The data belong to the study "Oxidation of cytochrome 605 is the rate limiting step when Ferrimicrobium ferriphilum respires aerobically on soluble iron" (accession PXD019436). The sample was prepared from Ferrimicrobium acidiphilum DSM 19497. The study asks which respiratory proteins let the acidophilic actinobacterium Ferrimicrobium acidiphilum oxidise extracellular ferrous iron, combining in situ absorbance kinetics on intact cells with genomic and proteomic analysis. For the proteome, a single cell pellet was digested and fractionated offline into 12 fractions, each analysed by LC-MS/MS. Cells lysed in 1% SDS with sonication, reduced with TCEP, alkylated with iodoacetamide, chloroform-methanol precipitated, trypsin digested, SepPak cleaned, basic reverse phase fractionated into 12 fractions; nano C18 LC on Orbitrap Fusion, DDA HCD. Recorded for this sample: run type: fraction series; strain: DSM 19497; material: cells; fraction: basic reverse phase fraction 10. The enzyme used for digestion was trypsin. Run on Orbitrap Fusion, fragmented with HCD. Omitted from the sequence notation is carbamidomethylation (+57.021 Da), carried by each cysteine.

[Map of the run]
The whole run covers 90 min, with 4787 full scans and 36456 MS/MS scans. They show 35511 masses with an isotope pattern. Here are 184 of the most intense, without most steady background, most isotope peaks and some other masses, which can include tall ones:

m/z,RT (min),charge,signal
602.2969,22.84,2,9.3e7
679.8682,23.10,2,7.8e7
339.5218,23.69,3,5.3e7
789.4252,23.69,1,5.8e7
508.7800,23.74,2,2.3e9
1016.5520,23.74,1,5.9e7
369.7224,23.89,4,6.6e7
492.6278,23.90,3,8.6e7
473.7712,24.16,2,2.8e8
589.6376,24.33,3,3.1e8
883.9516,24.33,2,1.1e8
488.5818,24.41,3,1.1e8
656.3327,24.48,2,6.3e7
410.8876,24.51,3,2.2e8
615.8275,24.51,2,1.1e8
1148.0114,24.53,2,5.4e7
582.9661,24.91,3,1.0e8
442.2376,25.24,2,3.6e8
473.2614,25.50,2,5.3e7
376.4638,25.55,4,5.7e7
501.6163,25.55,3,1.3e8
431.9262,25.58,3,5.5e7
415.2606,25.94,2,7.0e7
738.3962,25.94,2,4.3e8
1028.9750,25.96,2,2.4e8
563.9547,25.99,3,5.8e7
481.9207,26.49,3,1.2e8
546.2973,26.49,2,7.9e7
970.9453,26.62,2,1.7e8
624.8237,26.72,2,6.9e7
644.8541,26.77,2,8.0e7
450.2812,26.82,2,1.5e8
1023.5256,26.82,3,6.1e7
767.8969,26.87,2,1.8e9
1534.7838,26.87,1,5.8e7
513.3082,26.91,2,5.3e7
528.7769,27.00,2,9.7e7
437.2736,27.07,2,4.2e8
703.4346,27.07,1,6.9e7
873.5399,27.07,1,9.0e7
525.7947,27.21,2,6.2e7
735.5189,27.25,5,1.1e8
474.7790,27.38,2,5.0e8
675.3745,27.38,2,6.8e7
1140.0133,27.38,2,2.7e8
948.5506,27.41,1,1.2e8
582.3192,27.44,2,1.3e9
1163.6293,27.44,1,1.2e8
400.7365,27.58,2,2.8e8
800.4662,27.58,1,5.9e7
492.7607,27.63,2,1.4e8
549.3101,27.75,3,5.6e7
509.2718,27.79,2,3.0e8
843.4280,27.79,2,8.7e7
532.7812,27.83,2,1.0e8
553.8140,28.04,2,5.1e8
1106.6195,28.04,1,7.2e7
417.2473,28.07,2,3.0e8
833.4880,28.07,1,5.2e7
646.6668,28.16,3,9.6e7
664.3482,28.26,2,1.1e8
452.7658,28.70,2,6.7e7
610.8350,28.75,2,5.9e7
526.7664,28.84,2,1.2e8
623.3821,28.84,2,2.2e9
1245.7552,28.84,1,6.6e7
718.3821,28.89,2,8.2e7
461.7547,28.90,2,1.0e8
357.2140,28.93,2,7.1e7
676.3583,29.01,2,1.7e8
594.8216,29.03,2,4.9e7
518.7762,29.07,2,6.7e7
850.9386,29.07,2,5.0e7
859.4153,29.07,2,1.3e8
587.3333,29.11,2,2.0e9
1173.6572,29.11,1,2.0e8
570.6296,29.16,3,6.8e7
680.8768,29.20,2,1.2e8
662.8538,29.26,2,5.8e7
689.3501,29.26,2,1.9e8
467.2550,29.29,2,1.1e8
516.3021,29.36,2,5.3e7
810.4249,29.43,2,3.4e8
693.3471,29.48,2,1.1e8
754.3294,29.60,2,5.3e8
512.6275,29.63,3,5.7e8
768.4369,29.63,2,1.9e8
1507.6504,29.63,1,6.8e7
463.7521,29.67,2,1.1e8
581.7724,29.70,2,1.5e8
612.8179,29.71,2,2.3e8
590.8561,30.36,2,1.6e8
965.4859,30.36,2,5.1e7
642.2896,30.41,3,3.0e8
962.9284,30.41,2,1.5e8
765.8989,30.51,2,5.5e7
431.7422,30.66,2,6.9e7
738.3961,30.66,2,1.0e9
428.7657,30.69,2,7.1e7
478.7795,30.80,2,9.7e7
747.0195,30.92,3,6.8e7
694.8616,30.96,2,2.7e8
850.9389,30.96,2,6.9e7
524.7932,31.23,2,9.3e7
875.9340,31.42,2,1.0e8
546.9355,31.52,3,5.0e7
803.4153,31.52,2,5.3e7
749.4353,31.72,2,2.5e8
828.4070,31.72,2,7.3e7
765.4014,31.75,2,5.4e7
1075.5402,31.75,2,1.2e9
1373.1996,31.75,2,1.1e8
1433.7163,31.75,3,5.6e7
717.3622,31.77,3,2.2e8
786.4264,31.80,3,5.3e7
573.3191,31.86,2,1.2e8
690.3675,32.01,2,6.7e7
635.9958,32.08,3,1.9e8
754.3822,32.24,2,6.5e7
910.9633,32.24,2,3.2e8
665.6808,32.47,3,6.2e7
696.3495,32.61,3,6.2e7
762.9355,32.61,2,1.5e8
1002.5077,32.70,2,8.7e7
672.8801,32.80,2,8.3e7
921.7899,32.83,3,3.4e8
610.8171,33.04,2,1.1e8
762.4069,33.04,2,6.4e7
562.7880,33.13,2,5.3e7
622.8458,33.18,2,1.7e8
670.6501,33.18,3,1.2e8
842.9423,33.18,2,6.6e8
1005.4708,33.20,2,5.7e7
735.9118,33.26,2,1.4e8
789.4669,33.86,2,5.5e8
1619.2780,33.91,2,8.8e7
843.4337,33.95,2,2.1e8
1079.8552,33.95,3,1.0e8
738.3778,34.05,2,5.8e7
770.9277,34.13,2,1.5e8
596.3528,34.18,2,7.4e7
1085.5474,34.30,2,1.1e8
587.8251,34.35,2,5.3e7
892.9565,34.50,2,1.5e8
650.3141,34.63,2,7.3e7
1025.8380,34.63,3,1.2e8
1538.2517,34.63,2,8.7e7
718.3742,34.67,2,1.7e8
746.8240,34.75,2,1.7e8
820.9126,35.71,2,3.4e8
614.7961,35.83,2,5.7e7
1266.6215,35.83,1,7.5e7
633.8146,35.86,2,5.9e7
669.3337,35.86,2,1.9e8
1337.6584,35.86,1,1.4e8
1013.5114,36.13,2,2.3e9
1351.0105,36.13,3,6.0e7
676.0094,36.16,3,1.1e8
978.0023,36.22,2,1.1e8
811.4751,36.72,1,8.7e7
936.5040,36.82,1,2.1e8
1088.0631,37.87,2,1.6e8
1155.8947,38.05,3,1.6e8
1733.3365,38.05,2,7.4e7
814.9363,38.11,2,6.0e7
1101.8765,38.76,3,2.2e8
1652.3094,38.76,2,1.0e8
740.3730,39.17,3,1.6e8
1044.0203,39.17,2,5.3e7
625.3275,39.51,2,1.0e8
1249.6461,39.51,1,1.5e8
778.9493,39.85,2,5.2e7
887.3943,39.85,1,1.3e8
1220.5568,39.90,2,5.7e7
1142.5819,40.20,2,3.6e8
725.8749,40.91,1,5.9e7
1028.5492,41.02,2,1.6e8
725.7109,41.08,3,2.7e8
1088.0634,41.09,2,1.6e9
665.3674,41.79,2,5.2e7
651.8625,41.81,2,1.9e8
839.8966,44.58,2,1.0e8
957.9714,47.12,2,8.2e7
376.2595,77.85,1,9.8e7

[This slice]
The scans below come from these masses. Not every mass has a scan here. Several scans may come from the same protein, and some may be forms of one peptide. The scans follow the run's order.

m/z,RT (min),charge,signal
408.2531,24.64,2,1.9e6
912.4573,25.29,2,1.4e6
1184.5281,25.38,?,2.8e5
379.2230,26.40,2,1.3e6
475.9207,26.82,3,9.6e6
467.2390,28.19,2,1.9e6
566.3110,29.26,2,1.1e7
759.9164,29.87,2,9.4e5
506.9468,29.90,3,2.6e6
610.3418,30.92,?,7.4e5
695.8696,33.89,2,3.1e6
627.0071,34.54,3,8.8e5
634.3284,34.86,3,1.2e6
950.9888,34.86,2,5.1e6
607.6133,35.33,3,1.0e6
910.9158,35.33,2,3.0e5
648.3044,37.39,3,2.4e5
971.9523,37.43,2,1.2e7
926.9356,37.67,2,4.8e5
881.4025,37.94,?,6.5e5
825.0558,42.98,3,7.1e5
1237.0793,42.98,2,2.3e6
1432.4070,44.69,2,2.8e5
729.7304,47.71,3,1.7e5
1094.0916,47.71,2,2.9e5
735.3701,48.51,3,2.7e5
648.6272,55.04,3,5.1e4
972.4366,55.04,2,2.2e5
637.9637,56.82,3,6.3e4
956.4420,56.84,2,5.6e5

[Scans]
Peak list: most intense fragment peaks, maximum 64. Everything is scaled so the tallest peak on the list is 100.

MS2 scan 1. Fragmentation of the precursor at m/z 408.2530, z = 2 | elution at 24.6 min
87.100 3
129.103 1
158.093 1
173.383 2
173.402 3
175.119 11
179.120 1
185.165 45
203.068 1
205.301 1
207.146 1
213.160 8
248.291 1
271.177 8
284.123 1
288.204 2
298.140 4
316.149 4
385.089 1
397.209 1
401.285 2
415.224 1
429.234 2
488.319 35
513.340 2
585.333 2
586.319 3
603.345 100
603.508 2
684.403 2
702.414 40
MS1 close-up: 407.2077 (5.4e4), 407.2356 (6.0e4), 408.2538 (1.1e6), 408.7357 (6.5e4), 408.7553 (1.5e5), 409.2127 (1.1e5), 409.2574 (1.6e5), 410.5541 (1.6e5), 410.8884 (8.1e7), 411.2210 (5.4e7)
Assigned peaks: 158.09 y1-NH3, 175.12 y1, 185.17 a2, 203.07 int DS, 213.16 b2, 271.18 y2-NH3, 288.20 y2, 298.14 int DSI-H2O, 316.15 int DSI, 397.21 b4-H2O, 401.29 y3, 429.23 int DSII, 488.32 y4, 585.33 y5-H2O, 586.32 y5-NH3, 603.35 y5, 684.40 y6-H2O, 702.41 y6
Candidate peptides:
1. IVDSIIR: 99%

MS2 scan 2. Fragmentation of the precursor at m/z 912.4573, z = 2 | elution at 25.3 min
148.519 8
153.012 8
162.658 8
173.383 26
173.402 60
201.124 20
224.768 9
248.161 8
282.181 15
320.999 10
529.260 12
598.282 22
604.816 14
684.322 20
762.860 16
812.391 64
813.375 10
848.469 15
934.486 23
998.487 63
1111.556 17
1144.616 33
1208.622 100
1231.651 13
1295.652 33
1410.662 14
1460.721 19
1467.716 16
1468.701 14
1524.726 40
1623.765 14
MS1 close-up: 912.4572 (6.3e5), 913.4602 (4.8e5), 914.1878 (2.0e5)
Assigned peaks: 201.12 b2, 248.16 y2, 282.18 b3-H2O, 529.26 b6, 598.28 b7-H2O, 604.82 y11++, 684.32 y6, 762.86 y15++, 812.39 y7, 934.49 y9-CH4SO, 998.49 y9, 1111.56 y10, 1144.62 y11-CH4SO, 1208.62 y11, 1231.65 y12-CH4SO, 1295.65 y12, 1410.66 y13, 1460.72 y15-CH4SO, 1467.72 y14, 1524.73 y15, 1623.77 y16
Candidate peptides:
1. VTVGGDSPISVQSM(ox)TTTK: 99%

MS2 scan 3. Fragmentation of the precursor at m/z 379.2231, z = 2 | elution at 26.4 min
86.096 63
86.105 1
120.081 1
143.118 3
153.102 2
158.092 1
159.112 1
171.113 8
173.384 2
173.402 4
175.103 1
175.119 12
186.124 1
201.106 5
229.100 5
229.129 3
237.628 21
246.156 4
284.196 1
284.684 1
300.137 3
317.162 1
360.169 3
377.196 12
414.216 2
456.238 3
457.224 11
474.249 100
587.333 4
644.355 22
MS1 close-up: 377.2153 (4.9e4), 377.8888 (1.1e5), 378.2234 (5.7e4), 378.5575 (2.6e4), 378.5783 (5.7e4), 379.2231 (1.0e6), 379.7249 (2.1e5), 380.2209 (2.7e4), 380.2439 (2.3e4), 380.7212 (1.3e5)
Assigned peaks: 86.10 L/I immonium, 143.12 a2, 153.10 b2-H2O, 158.09 y1-NH3, 171.11 b2, 175.12 y1, 201.11 int PM-CO, 229.10 int PM, 229.13 y2-NH3, 237.63 y4++, 246.16 y2, 284.20 b3, 300.14 int PMA, 360.17 y3-NH3, 377.20 y3, 456.24 y4-H2O, 457.22 y4-NH3, 474.25 y4, 587.33 y5, 644.36 y6
Candidate peptides:
1. LGIPMAR: 99%

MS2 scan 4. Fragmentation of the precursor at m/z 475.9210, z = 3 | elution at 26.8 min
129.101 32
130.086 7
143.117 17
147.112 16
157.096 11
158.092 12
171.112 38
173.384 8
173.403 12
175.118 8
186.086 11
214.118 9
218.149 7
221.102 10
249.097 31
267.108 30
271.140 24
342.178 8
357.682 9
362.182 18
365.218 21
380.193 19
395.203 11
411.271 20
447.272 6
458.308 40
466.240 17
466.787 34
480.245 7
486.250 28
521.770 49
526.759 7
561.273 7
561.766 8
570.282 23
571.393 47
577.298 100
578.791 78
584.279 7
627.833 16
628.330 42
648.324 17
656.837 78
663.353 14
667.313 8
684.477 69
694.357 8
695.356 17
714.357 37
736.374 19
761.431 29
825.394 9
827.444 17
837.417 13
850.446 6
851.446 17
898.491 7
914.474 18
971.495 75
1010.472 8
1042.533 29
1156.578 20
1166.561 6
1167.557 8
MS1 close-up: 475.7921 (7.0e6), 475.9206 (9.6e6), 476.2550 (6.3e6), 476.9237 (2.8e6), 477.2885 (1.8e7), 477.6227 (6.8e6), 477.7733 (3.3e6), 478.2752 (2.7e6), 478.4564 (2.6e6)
Assigned peaks: 129.10 y1-H2O, 130.09 y1-NH3, 143.12 a2, 147.11 y1, 157.10 int GV, 158.09 int NA-CO, 171.11 b2, 186.09 int NA, 214.12 int VN, 218.15 y2, 271.14 int GVN, 342.18 int GVNA, 357.68 y6++, 365.22 y3, 395.20 int GSLH, 480.25 y4, 486.25 y9++, 521.77 y10++, 570.28 y11-NH3++, 577.30 y5, 578.79 y11++, 628.33 y12++, 648.32 y13-NH3++, 656.84 y13++, 714.36 y6, 827.44 y7, 914.47 y8, 971.50 y9, 1042.53 y10, 1156.58 y11
Candidate peptides:
1. IGVNAGSLHPDFAK: 99%

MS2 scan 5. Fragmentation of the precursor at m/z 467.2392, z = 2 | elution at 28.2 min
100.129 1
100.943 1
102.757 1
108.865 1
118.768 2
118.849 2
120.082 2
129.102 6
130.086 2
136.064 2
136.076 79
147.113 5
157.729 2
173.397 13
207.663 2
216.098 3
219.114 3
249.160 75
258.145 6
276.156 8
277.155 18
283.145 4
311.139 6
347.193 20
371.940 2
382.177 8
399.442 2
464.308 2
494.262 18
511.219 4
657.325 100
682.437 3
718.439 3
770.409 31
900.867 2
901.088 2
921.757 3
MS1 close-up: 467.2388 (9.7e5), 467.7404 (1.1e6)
Assigned peaks: 120.08 F immonium, 129.10 y1-H2O, 130.09 y1-NH3, 136.08 Y immonium, 147.11 y1, 219.11 int FA, 249.16 a2, 258.15 y2-H2O, 276.16 y2, 277.16 b2, 283.15 int YF-CO, 311.14 int YF, 347.19 y3, 382.18 int YFA, 494.26 y4, 511.22 int YFAQ(deam), 657.33 y5, 770.41 y6
Candidate peptides:
1. YLYFAQ(deam)K: 99%

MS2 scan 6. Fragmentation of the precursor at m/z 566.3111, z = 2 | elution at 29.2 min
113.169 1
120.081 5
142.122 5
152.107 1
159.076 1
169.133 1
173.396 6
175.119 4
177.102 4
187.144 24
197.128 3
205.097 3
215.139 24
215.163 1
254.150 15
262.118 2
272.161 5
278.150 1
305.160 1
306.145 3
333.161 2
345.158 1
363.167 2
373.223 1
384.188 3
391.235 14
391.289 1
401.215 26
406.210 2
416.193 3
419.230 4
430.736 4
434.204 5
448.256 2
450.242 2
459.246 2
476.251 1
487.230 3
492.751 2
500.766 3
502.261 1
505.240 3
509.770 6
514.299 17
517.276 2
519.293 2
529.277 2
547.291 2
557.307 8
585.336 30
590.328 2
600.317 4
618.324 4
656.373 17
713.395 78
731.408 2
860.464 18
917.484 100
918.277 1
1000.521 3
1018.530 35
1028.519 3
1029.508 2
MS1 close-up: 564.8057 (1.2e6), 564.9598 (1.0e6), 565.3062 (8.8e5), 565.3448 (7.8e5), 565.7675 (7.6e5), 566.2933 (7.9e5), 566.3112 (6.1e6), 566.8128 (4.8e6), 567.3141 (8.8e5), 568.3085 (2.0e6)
Assigned peaks: 120.08 F immonium, 159.08 int TG, 175.12 y1, 177.10 int GF-CO, 187.14 a2, 197.13 b2-H2O, 205.10 int GF, 215.14 b2, 254.15 b3-H2O, 262.12 int GFG, 272.16 b3, 306.15 int TGF, 363.17 int TGFG, 384.19 y3-NH3, 391.24 a4, 401.22 y3, 419.23 b4, 430.74 y8++, 448.26 a5, 450.24 y9-H2O++, 459.25 y9++, 476.25 b5, 500.77 y10-H2O++, 509.77 y10++, 514.30 y4, 519.29 a6, 529.28 b6-H2O, 547.29 b6, 557.31 parent-H2O++, 585.34 y5, 590.33 a7, 600.32 b7-H2O, 618.32 b7, 656.37 y6, 713.40 y7, 731.41 b8, 860.46 y8, 917.48 y9, 1000.52 y10-H2O, 1018.53 y10
Candidate peptides:
1. ITGFGAALPER: 99%

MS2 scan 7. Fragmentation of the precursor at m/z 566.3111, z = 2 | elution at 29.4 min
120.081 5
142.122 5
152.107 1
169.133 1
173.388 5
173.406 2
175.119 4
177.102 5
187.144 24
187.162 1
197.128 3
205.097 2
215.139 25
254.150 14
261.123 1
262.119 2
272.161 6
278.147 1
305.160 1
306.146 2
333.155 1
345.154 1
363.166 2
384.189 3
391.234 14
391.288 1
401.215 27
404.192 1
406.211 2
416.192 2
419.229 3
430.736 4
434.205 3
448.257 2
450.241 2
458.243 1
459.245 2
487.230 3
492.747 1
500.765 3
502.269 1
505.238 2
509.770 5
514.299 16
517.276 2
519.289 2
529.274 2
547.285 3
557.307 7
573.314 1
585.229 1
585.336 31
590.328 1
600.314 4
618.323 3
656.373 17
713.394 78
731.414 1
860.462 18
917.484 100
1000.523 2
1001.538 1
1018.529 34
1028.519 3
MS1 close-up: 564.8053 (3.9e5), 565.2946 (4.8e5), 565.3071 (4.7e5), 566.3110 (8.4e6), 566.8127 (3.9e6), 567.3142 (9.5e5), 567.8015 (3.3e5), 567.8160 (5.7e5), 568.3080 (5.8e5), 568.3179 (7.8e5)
Same precursor as scan 6 and at about the same time. Shared peaks include that scan's y6, y7, y8, y8++, y9, y9++, y10 and y10++.
Assigned peaks: 120.08 F immonium, 175.12 y1, 177.10 int GF-CO, 187.14 a2, 197.13 b2-H2O, 205.10 int GF, 215.14 b2, 254.15 b3-H2O, 262.12 int GFG, 272.16 b3, 306.15 int TGF, 333.16 int GFGA, 363.17 int TGFG, 384.19 y3-NH3, 391.23 a4, 401.22 y3, 419.23 b4, 430.74 y8++, 450.24 y9-H2O++, 458.24 b5-H2O, 459.25 y9++, 500.77 y10-H2O++, 509.77 y10++, 514.30 y4, 519.29 a6, 529.27 b6-H2O, 547.29 b6, 557.31 parent-H2O++, 585.34 y5, 590.33 a7, 600.31 b7-H2O, 618.32 b7, 656.37 y6, 713.39 y7, 731.41 b8, 860.46 y8, 917.48 y9, 1000.52 y10-H2O, 1018.53 y10
Candidate peptides:
1. ITGFGAALPER: 99%

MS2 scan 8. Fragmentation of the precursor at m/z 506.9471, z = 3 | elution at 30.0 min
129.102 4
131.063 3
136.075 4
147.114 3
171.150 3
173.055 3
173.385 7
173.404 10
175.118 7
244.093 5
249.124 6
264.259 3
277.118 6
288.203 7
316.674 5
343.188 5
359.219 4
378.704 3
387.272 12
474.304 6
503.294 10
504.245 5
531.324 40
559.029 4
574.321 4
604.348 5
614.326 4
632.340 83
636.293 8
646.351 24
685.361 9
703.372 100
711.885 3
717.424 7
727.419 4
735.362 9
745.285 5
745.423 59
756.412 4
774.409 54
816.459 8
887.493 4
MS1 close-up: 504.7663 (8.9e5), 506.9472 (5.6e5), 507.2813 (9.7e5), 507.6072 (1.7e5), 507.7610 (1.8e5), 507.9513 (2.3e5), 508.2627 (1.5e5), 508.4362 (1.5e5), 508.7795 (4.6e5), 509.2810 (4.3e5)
Assigned peaks: 173.06 int GD, 175.12 y1, 244.09 int AGD, 288.20 y2, 316.67 b6++, 343.19 y7-H2O++, 378.70 y8-H2O++, 387.27 y3, 474.30 y4, 503.29 b5, 531.32 y5, 604.35 a6, 614.33 b6-H2O, 632.34 b6, 646.35 y6, 685.36 y7-H2O, 703.37 y7, 717.42 a7, 727.42 b7-H2O, 745.42 b7, 774.41 y8, 816.46 b8, 887.49 y9
Candidate peptides:
1. KFGVAEIAGDGSVLR: 99%

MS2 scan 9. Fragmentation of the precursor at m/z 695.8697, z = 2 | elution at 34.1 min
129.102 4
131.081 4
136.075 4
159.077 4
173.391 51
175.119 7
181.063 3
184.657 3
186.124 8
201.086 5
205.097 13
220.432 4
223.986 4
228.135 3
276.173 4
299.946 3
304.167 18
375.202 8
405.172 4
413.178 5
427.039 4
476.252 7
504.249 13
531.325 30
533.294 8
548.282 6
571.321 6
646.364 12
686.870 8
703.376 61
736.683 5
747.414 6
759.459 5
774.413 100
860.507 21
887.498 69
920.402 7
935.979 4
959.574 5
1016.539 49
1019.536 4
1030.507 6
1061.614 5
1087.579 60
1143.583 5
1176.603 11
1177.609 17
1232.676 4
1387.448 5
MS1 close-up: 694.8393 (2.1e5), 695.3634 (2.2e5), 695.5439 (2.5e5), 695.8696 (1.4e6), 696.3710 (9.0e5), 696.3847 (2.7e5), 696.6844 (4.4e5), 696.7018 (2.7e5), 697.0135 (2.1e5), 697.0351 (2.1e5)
Compared with scan 8, the neutral mass is about 128.09 Da lighter. Shared peaks include scan 8's y1, y5, y7, y8 and y9. Shifted by that mass: that scan's b5 to 375.20 (b4 here), b6 to 504.25 (b5 here).
Assigned peaks: 175.12 y1, 201.09 int AE, 205.10 b2, 228.14 int GVA, 276.17 a3, 304.17 b3, 375.20 b4, 476.25 a5, 504.25 b5, 531.33 y5, 686.87 parent-H2O++, 703.38 y7, 774.41 y8, 887.50 y9, 1016.54 y10, 1087.58 y11
Candidate peptides:
1. FGVAEIAGDGSVLR: 99%

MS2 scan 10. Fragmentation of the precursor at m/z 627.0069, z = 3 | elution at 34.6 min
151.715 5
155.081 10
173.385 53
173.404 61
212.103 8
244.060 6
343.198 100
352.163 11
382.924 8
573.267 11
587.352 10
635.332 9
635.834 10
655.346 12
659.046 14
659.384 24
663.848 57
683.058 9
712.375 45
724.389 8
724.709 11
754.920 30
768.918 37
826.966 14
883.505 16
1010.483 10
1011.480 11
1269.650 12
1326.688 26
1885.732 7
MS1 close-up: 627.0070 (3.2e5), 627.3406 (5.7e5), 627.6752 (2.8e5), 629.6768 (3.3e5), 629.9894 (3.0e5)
Assigned peaks: 155.08 int GP, 212.10 int PGG, 343.20 y4, 352.16 b3, 635.33 b12++, 635.83 b12++ isotope, 663.85 b13++, 712.38 b14++, 768.92 b15++, 1326.69 b13
Candidate peptides:
1. VDHPLHLGVTEAGPLPGGL: 90%

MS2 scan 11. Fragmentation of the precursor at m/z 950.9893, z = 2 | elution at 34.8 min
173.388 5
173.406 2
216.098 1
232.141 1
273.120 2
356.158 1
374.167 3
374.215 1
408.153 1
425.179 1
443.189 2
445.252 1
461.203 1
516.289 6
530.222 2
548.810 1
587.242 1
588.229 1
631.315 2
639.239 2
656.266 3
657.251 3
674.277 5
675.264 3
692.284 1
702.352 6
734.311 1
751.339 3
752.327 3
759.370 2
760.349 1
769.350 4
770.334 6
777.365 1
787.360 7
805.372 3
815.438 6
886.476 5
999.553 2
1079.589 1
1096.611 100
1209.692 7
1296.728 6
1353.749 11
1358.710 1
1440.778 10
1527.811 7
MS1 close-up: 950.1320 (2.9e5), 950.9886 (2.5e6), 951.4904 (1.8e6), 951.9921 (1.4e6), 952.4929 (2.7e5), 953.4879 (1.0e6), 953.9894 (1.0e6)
Assigned peaks: 216.10 int NT, 232.14 y2, 273.12 b3, 356.16 b4-H2O, 374.17 b4, 374.22 y4, 443.19 b5-H2O, 445.25 y5, 461.20 b5, 516.29 y6, 530.22 b6-H2O, 548.81 y12++, 587.24 b7-H2O, 588.23 b7-NH3, 631.32 y7, 674.28 b8-H2O, 675.26 b8-NH3, 692.28 b8, 702.35 y8, 787.36 b9-H2O, 805.37 b9, 815.44 y9, 886.48 y10, 999.55 y11, 1079.59 y12-NH3, 1096.61 y12, 1209.69 y13, 1296.73 y14, 1353.75 y15, 1440.78 y16, 1527.81 y17
Candidate peptides:
1. TGNTSSGSIPLALADAAAAGR: 99%

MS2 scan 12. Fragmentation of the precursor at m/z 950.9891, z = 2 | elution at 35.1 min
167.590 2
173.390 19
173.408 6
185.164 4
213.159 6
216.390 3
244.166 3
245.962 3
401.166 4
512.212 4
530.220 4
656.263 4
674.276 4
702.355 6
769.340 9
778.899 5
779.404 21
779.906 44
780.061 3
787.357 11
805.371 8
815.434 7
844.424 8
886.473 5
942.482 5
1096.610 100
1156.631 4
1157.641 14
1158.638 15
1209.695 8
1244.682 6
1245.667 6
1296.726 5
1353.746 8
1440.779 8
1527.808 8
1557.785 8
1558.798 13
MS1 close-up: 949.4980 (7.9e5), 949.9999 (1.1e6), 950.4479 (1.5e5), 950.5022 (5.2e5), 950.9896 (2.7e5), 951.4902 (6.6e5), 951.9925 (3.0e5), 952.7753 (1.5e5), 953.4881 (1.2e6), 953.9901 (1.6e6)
The same precursor as scan 11 and at about the same time. Recurring here: scan 11's y9, y10, y12, y13, y14, y15, y16 and y17.
Assigned peaks: 530.22 b6-H2O, 674.28 b8-H2O, 702.36 y8, 787.36 b9-H2O, 805.37 b9, 815.43 y9, 886.47 y10, 942.48 parent-NH3++, 1096.61 y12, 1209.70 y13, 1296.73 y14, 1353.75 y15, 1440.78 y16, 1527.81 y17
Candidate peptides:
1. TGNTSSGSIPLALADAAAAGR: 90%

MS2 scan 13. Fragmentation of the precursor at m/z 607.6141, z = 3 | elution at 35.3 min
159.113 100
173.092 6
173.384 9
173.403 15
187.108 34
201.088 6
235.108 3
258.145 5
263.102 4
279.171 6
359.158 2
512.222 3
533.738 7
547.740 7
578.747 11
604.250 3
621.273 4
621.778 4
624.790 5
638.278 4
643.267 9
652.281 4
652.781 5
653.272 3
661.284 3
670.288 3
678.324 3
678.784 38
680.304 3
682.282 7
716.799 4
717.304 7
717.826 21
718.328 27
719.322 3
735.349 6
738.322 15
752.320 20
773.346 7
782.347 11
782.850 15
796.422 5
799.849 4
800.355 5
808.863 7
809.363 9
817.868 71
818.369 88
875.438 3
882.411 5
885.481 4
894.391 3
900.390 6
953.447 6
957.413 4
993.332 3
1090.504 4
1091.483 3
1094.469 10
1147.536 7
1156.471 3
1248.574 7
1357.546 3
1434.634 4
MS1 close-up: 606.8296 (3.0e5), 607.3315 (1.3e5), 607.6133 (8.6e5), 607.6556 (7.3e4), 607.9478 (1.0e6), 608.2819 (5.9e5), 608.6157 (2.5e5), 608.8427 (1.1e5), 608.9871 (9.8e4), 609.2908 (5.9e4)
Assigned peaks: 159.11 a2, 173.09 int AE-CO, 187.11 b2, 201.09 int AE, 235.11 int FD-CO, 258.15 b3, 263.10 int FD, 279.17 y2, 624.79 y11++, 678.32 y5, 680.30 y12-H2O++, 717.83 y13++, 718.33 y13++ isotope, 735.35 y6, 773.35 y14-H2O++, 782.35 y14++, 782.85 y14++ isotope, 808.86 y15-H2O++, 809.36 y15-H2O++ isotope, 817.87 y15++, 818.37 y15++ isotope, 882.41 y7, 953.45 y8, 1090.50 y9, 1147.54 y10, 1248.57 y11, 1434.63 y13
Candidate peptides:
1. SVAEGETGHAFGHFDFL: 99%

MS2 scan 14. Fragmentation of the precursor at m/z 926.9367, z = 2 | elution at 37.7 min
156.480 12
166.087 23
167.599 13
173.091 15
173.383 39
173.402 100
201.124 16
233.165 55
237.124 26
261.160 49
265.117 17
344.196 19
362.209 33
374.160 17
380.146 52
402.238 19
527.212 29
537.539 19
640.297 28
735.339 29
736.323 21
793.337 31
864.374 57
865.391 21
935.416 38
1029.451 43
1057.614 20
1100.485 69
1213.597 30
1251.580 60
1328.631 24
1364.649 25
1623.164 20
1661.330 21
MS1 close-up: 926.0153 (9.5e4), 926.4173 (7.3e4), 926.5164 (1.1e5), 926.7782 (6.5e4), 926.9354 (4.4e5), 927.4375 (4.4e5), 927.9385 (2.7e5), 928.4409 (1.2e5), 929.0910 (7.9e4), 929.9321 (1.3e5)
Assigned peaks: 166.09 y1, 233.17 a2, 237.12 y2, 261.16 b2, 344.20 b3-H2O, 362.21 b3, 380.15 int TYD, 527.21 int FTYD, 640.30 b5, 735.34 b13-H2O++, 1029.45 y9, 1100.49 y10, 1213.60 y11
Candidate peptides:
1. IFTYDIAGGKYEEEAF: 90%

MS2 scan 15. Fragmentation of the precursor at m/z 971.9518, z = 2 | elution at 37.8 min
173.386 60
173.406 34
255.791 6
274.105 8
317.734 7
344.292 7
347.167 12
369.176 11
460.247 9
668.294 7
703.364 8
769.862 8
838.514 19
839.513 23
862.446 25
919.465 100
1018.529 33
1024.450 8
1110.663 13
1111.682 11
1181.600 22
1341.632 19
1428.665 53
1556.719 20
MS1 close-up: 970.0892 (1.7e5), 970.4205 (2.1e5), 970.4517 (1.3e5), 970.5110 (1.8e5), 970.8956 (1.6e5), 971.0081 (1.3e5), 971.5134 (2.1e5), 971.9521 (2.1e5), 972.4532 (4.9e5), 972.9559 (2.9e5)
Assigned peaks: 274.11 b3, 347.17 y3, 369.18 b4-H2O, 460.25 y4, 769.86 y14-H2O++, 862.45 y8, 919.47 y9, 1018.53 y10, 1024.45 b9, 1181.60 y11, 1341.63 y12, 1428.67 y13, 1556.72 y14
Candidate peptides:
1. DASLQSCYVGPFSAIGDR: 99%

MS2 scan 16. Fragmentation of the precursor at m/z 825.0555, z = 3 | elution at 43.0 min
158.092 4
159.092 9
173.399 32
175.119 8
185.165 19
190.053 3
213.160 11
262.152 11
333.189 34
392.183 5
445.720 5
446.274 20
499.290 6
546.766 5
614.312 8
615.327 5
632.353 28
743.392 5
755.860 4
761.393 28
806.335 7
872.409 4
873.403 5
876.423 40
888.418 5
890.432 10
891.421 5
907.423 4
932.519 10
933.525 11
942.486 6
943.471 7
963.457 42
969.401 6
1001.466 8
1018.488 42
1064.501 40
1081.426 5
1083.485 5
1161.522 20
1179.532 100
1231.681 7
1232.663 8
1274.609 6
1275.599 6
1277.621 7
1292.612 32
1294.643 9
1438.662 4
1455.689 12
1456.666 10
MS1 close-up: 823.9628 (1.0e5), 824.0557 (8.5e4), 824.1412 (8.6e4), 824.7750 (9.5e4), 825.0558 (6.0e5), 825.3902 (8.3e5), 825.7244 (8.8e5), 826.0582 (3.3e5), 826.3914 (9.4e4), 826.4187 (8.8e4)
Assigned peaks: 158.09 y1-NH3, 159.09 W immonium, 175.12 y1, 185.17 a2, 213.16 b2, 262.15 y2, 333.19 y3, 392.18 int YLD, 446.27 y4, 499.29 b5, 614.31 b6, 615.33 y5-NH3, 632.35 y5, 743.39 y6-H2O, 761.39 b7, 873.40 b8-NH3, 876.42 y7, 890.43 b8, 963.46 y8, 1001.47 b9-NH3, 1018.49 b9, 1064.50 y9, 1161.52 y10-H2O, 1179.53 y10, 1274.61 y11-H2O, 1275.60 y11-NH3, 1277.62 b11-NH3, 1292.61 y11, 1294.64 b11, 1438.66 y12-NH3, 1455.69 y12
Candidate peptides:
1. IVTNADFEQYLDTSDEWIASR: 99%

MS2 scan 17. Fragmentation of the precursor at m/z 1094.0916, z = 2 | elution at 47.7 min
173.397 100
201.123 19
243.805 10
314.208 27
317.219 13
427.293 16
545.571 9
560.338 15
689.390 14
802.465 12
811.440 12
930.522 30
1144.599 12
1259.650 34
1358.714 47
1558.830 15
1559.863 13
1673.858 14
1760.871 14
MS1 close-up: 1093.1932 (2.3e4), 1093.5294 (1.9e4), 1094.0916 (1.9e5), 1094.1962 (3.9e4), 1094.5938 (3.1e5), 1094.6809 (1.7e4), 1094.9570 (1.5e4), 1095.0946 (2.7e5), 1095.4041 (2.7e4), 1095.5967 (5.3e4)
Assigned peaks: 201.12 b2, 314.21 b3, 317.22 y3, 427.29 b4, 560.34 y6, 689.39 y7, 802.47 y8, 930.52 y10, 1259.65 y13, 1358.71 y14, 1558.83 y16, 1673.86 y17, 1760.87 y18
Candidate peptides:
1. SIILSDSIVDDVGAIEGSVIGK: 99%

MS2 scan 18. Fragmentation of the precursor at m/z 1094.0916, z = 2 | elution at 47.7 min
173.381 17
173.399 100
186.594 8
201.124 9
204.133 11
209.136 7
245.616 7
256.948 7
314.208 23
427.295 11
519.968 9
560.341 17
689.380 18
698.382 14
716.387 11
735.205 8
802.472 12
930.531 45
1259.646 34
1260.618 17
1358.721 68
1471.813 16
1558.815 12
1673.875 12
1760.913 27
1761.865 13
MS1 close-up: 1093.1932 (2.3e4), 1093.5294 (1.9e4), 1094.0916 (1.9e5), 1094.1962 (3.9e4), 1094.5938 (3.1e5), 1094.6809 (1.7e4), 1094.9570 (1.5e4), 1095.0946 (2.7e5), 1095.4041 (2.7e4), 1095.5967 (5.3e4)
The same precursor as scan 17 and at about the same time. Shared peaks include that scan's y6, y7, y8, y10, y13, y14, y16 and y17.
Assigned peaks: 201.12 b2, 204.13 y2, 314.21 b3, 427.30 b4, 560.34 y6, 689.38 y7, 698.38 b7-H2O, 716.39 b7, 802.47 y8, 930.53 y10, 1259.65 y13, 1358.72 y14, 1471.81 y15, 1558.82 y16, 1673.88 y17, 1760.91 y18
Candidate peptides:
1. SIILSDSIVDDVGAIEGSVIGK: 99%

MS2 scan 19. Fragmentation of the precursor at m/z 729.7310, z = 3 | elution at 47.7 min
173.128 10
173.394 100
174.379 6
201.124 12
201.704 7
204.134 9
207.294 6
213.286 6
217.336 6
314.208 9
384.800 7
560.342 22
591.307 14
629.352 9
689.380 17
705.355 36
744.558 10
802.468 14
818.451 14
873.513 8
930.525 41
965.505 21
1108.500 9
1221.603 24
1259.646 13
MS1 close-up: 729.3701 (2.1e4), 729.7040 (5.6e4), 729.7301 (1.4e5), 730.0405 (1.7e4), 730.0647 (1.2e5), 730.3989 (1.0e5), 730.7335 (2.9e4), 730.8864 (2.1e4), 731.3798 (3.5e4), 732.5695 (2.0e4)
Same neutral mass as scan 17, at another charge and at about the same time. The peaks in common include scan 17's b2, b3, y6, y7, y8, y10 and y13.
Assigned peaks: 173.13 a2, 201.12 b2, 204.13 y2, 314.21 b3, 560.34 y6, 629.35 b6, 689.38 y7, 802.47 y8, 873.51 y9, 930.53 y10, 1259.65 y13
Candidate peptides:
1. SIILSDSIVDDVGAIEGSVIGK: 90%

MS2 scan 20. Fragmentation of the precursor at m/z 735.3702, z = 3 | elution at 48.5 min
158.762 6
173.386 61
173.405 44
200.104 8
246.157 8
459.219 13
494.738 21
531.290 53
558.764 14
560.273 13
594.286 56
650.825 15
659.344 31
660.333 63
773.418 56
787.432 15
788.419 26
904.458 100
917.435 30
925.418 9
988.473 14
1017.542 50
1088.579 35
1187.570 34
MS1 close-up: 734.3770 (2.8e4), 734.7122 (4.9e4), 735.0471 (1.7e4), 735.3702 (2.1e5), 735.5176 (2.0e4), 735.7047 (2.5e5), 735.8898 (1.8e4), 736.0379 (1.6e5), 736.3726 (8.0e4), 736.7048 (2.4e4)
Assigned peaks: 200.10 int AQ, 246.16 y2, 531.29 y5, 560.27 b5, 659.34 b6, 660.33 y6, 773.42 y7, 904.46 y8, 917.44 b8, 988.47 b9, 1017.54 y9, 1088.58 y10, 1187.57 b11
Candidate peptides:
1. M(ox)VEALVEEAQAIMLEGVEAR: 99%

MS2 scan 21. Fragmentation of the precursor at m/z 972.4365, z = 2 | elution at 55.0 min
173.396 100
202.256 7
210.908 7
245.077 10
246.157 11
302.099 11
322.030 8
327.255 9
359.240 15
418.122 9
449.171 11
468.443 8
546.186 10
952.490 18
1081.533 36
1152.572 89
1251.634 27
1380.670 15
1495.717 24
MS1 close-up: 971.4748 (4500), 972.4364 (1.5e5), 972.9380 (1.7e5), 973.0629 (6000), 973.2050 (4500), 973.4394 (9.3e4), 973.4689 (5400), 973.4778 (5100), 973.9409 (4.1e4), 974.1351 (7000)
Assigned peaks: 245.08 b2, 246.16 y2, 302.10 b3, 359.24 y3, 449.17 b4, 546.19 b5-H2O, 952.49 y7, 1081.53 y8, 1152.57 y9, 1251.63 y10, 1380.67 y11, 1495.72 y12
Candidate peptides:
1. DEGFDEVAEW(diox)FEVLAR: 85%
2. another sequence or form: 15%

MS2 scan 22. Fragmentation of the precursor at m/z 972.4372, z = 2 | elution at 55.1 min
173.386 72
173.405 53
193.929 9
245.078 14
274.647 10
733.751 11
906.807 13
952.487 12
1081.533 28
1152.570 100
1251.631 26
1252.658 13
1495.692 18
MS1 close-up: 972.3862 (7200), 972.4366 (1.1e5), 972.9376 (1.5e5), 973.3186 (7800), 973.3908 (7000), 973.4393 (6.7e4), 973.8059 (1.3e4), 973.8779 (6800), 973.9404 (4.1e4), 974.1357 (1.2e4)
Assigned peaks: 245.08 b2, 952.49 y7, 1081.53 y8, 1152.57 y9, 1251.63 y10, 1495.69 y12
Candidate peptides:
1. DEGFDEVAEW(diox)FEVLAR: 35%
2. another sequence or form: 65%

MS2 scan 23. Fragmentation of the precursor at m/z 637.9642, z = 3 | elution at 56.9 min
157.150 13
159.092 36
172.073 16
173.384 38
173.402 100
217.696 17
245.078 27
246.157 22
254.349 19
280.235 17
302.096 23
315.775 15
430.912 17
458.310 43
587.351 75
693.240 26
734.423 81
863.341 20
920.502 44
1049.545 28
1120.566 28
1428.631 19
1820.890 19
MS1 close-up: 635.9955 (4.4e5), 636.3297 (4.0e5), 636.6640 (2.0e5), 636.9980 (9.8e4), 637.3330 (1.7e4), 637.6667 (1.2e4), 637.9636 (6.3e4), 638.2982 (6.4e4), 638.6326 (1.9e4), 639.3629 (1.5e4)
Against scan 21, the neutral mass is about 31.99 Da lighter. Recurring here: scan 21's b2, b3 and y2. Shifted by that mass: scan 21's y7 to 920.50, y8 to 1049.55.
Assigned peaks: 159.09 W immonium, 245.08 b2, 246.16 y2, 302.10 b3, 458.31 y4, 587.35 y5, 693.24 b6, 734.42 y6, 863.34 b8, 920.50 y7, 1049.55 y8
Candidate peptides:
1. DEGFDEVAEWFEVLAR: 99%

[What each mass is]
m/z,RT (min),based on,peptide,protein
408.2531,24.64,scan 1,IVDSIIR,rmlA
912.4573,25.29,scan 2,VTVGGDSPISVQSM(ox)TTTK,ispG
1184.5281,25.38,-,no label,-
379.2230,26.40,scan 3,LGIPMAR,fabH
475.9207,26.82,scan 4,IGVNAGSLHPDFAK,ispG
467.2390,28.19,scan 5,YLYFAQ(deam)K,rbr1
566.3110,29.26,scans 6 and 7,ITGFGAALPER,fabH
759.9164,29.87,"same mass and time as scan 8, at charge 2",KFGVAEIAGDGSVLR,rmlA
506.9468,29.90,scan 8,KFGVAEIAGDGSVLR,rmlA
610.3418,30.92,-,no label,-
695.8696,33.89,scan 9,FGVAEIAGDGSVLR,rmlA
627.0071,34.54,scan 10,VDHPLHLGVTEAGPLPGGL,ispG
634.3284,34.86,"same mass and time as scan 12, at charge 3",TGNTSSGSIPLALADAAAAGR,fabH
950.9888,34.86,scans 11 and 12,TGNTSSGSIPLALADAAAAGR,fabH
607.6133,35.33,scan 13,SVAEGETGHAFGHFDFL,rbr1
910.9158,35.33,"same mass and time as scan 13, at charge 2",SVAEGETGHAFGHFDFL,rbr1
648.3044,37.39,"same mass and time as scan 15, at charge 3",DASLQSCYVGPFSAIGDR,rmlA
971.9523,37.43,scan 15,DASLQSCYVGPFSAIGDR,rmlA
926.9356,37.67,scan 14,IFTYDIAGGKYEEEAF,prcB
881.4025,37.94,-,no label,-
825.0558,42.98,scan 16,IVTNADFEQYLDTSDEWIASR,fabH
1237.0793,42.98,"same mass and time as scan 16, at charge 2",IVTNADFEQYLDTSDEWIASR,fabH
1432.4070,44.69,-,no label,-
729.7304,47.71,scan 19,SIILSDSIVDDVGAIEGSVIGK,rmlA
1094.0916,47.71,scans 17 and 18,SIILSDSIVDDVGAIEGSVIGK,rmlA
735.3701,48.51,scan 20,M(ox)VEALVEEAQAIMLEGVEAR,ispG
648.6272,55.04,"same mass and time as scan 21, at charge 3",DEGFDEVAEW(diox)FEVLAR,rbr1
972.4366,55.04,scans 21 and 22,DEGFDEVAEW(diox)FEVLAR,rbr1
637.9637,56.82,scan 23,DEGFDEVAEWFEVLAR,rbr1
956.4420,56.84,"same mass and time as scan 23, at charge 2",DEGFDEVAEWFEVLAR,rbr1

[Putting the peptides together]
- Scans 1, 8, 9, 15, 17, 18 and 19: 5 peptides of Glucose-1-phosphate thymidylyltransferase (rmlA, A0A0D8FY68). These scans cover residues 142-156, 265-271, 279-296 and 307-328 of its 355 residues.
- Scans 2, 4, 10 and 20: 4 peptides of 4-hydroxy-3-methylbut-2-en-1-yl diphosphate synthase (flavodoxin) (ispG, A0A0D8FYI6). These scans cover residues 22-39, 136-149, 201-219 and 347-366 of its 372 residues.
- Scans 3, 6, 7, 11, 12 and 16: 4 peptides of Beta-ketoacyl-[acyl-carrier-protein] synthase III (fabH, A0A0D8FRN1). These scans cover residues 5-36, 245-251 and 259-279 of its 307 residues.
- Scans 5, 13, 21 and 23: 3 peptides of Rubrerythrin-1 (rbr1, A0A0D8FWX3). These scans cover residues 27-33, 48-64 and 107-122 of its 139 residues. Scan 22 may belong here too.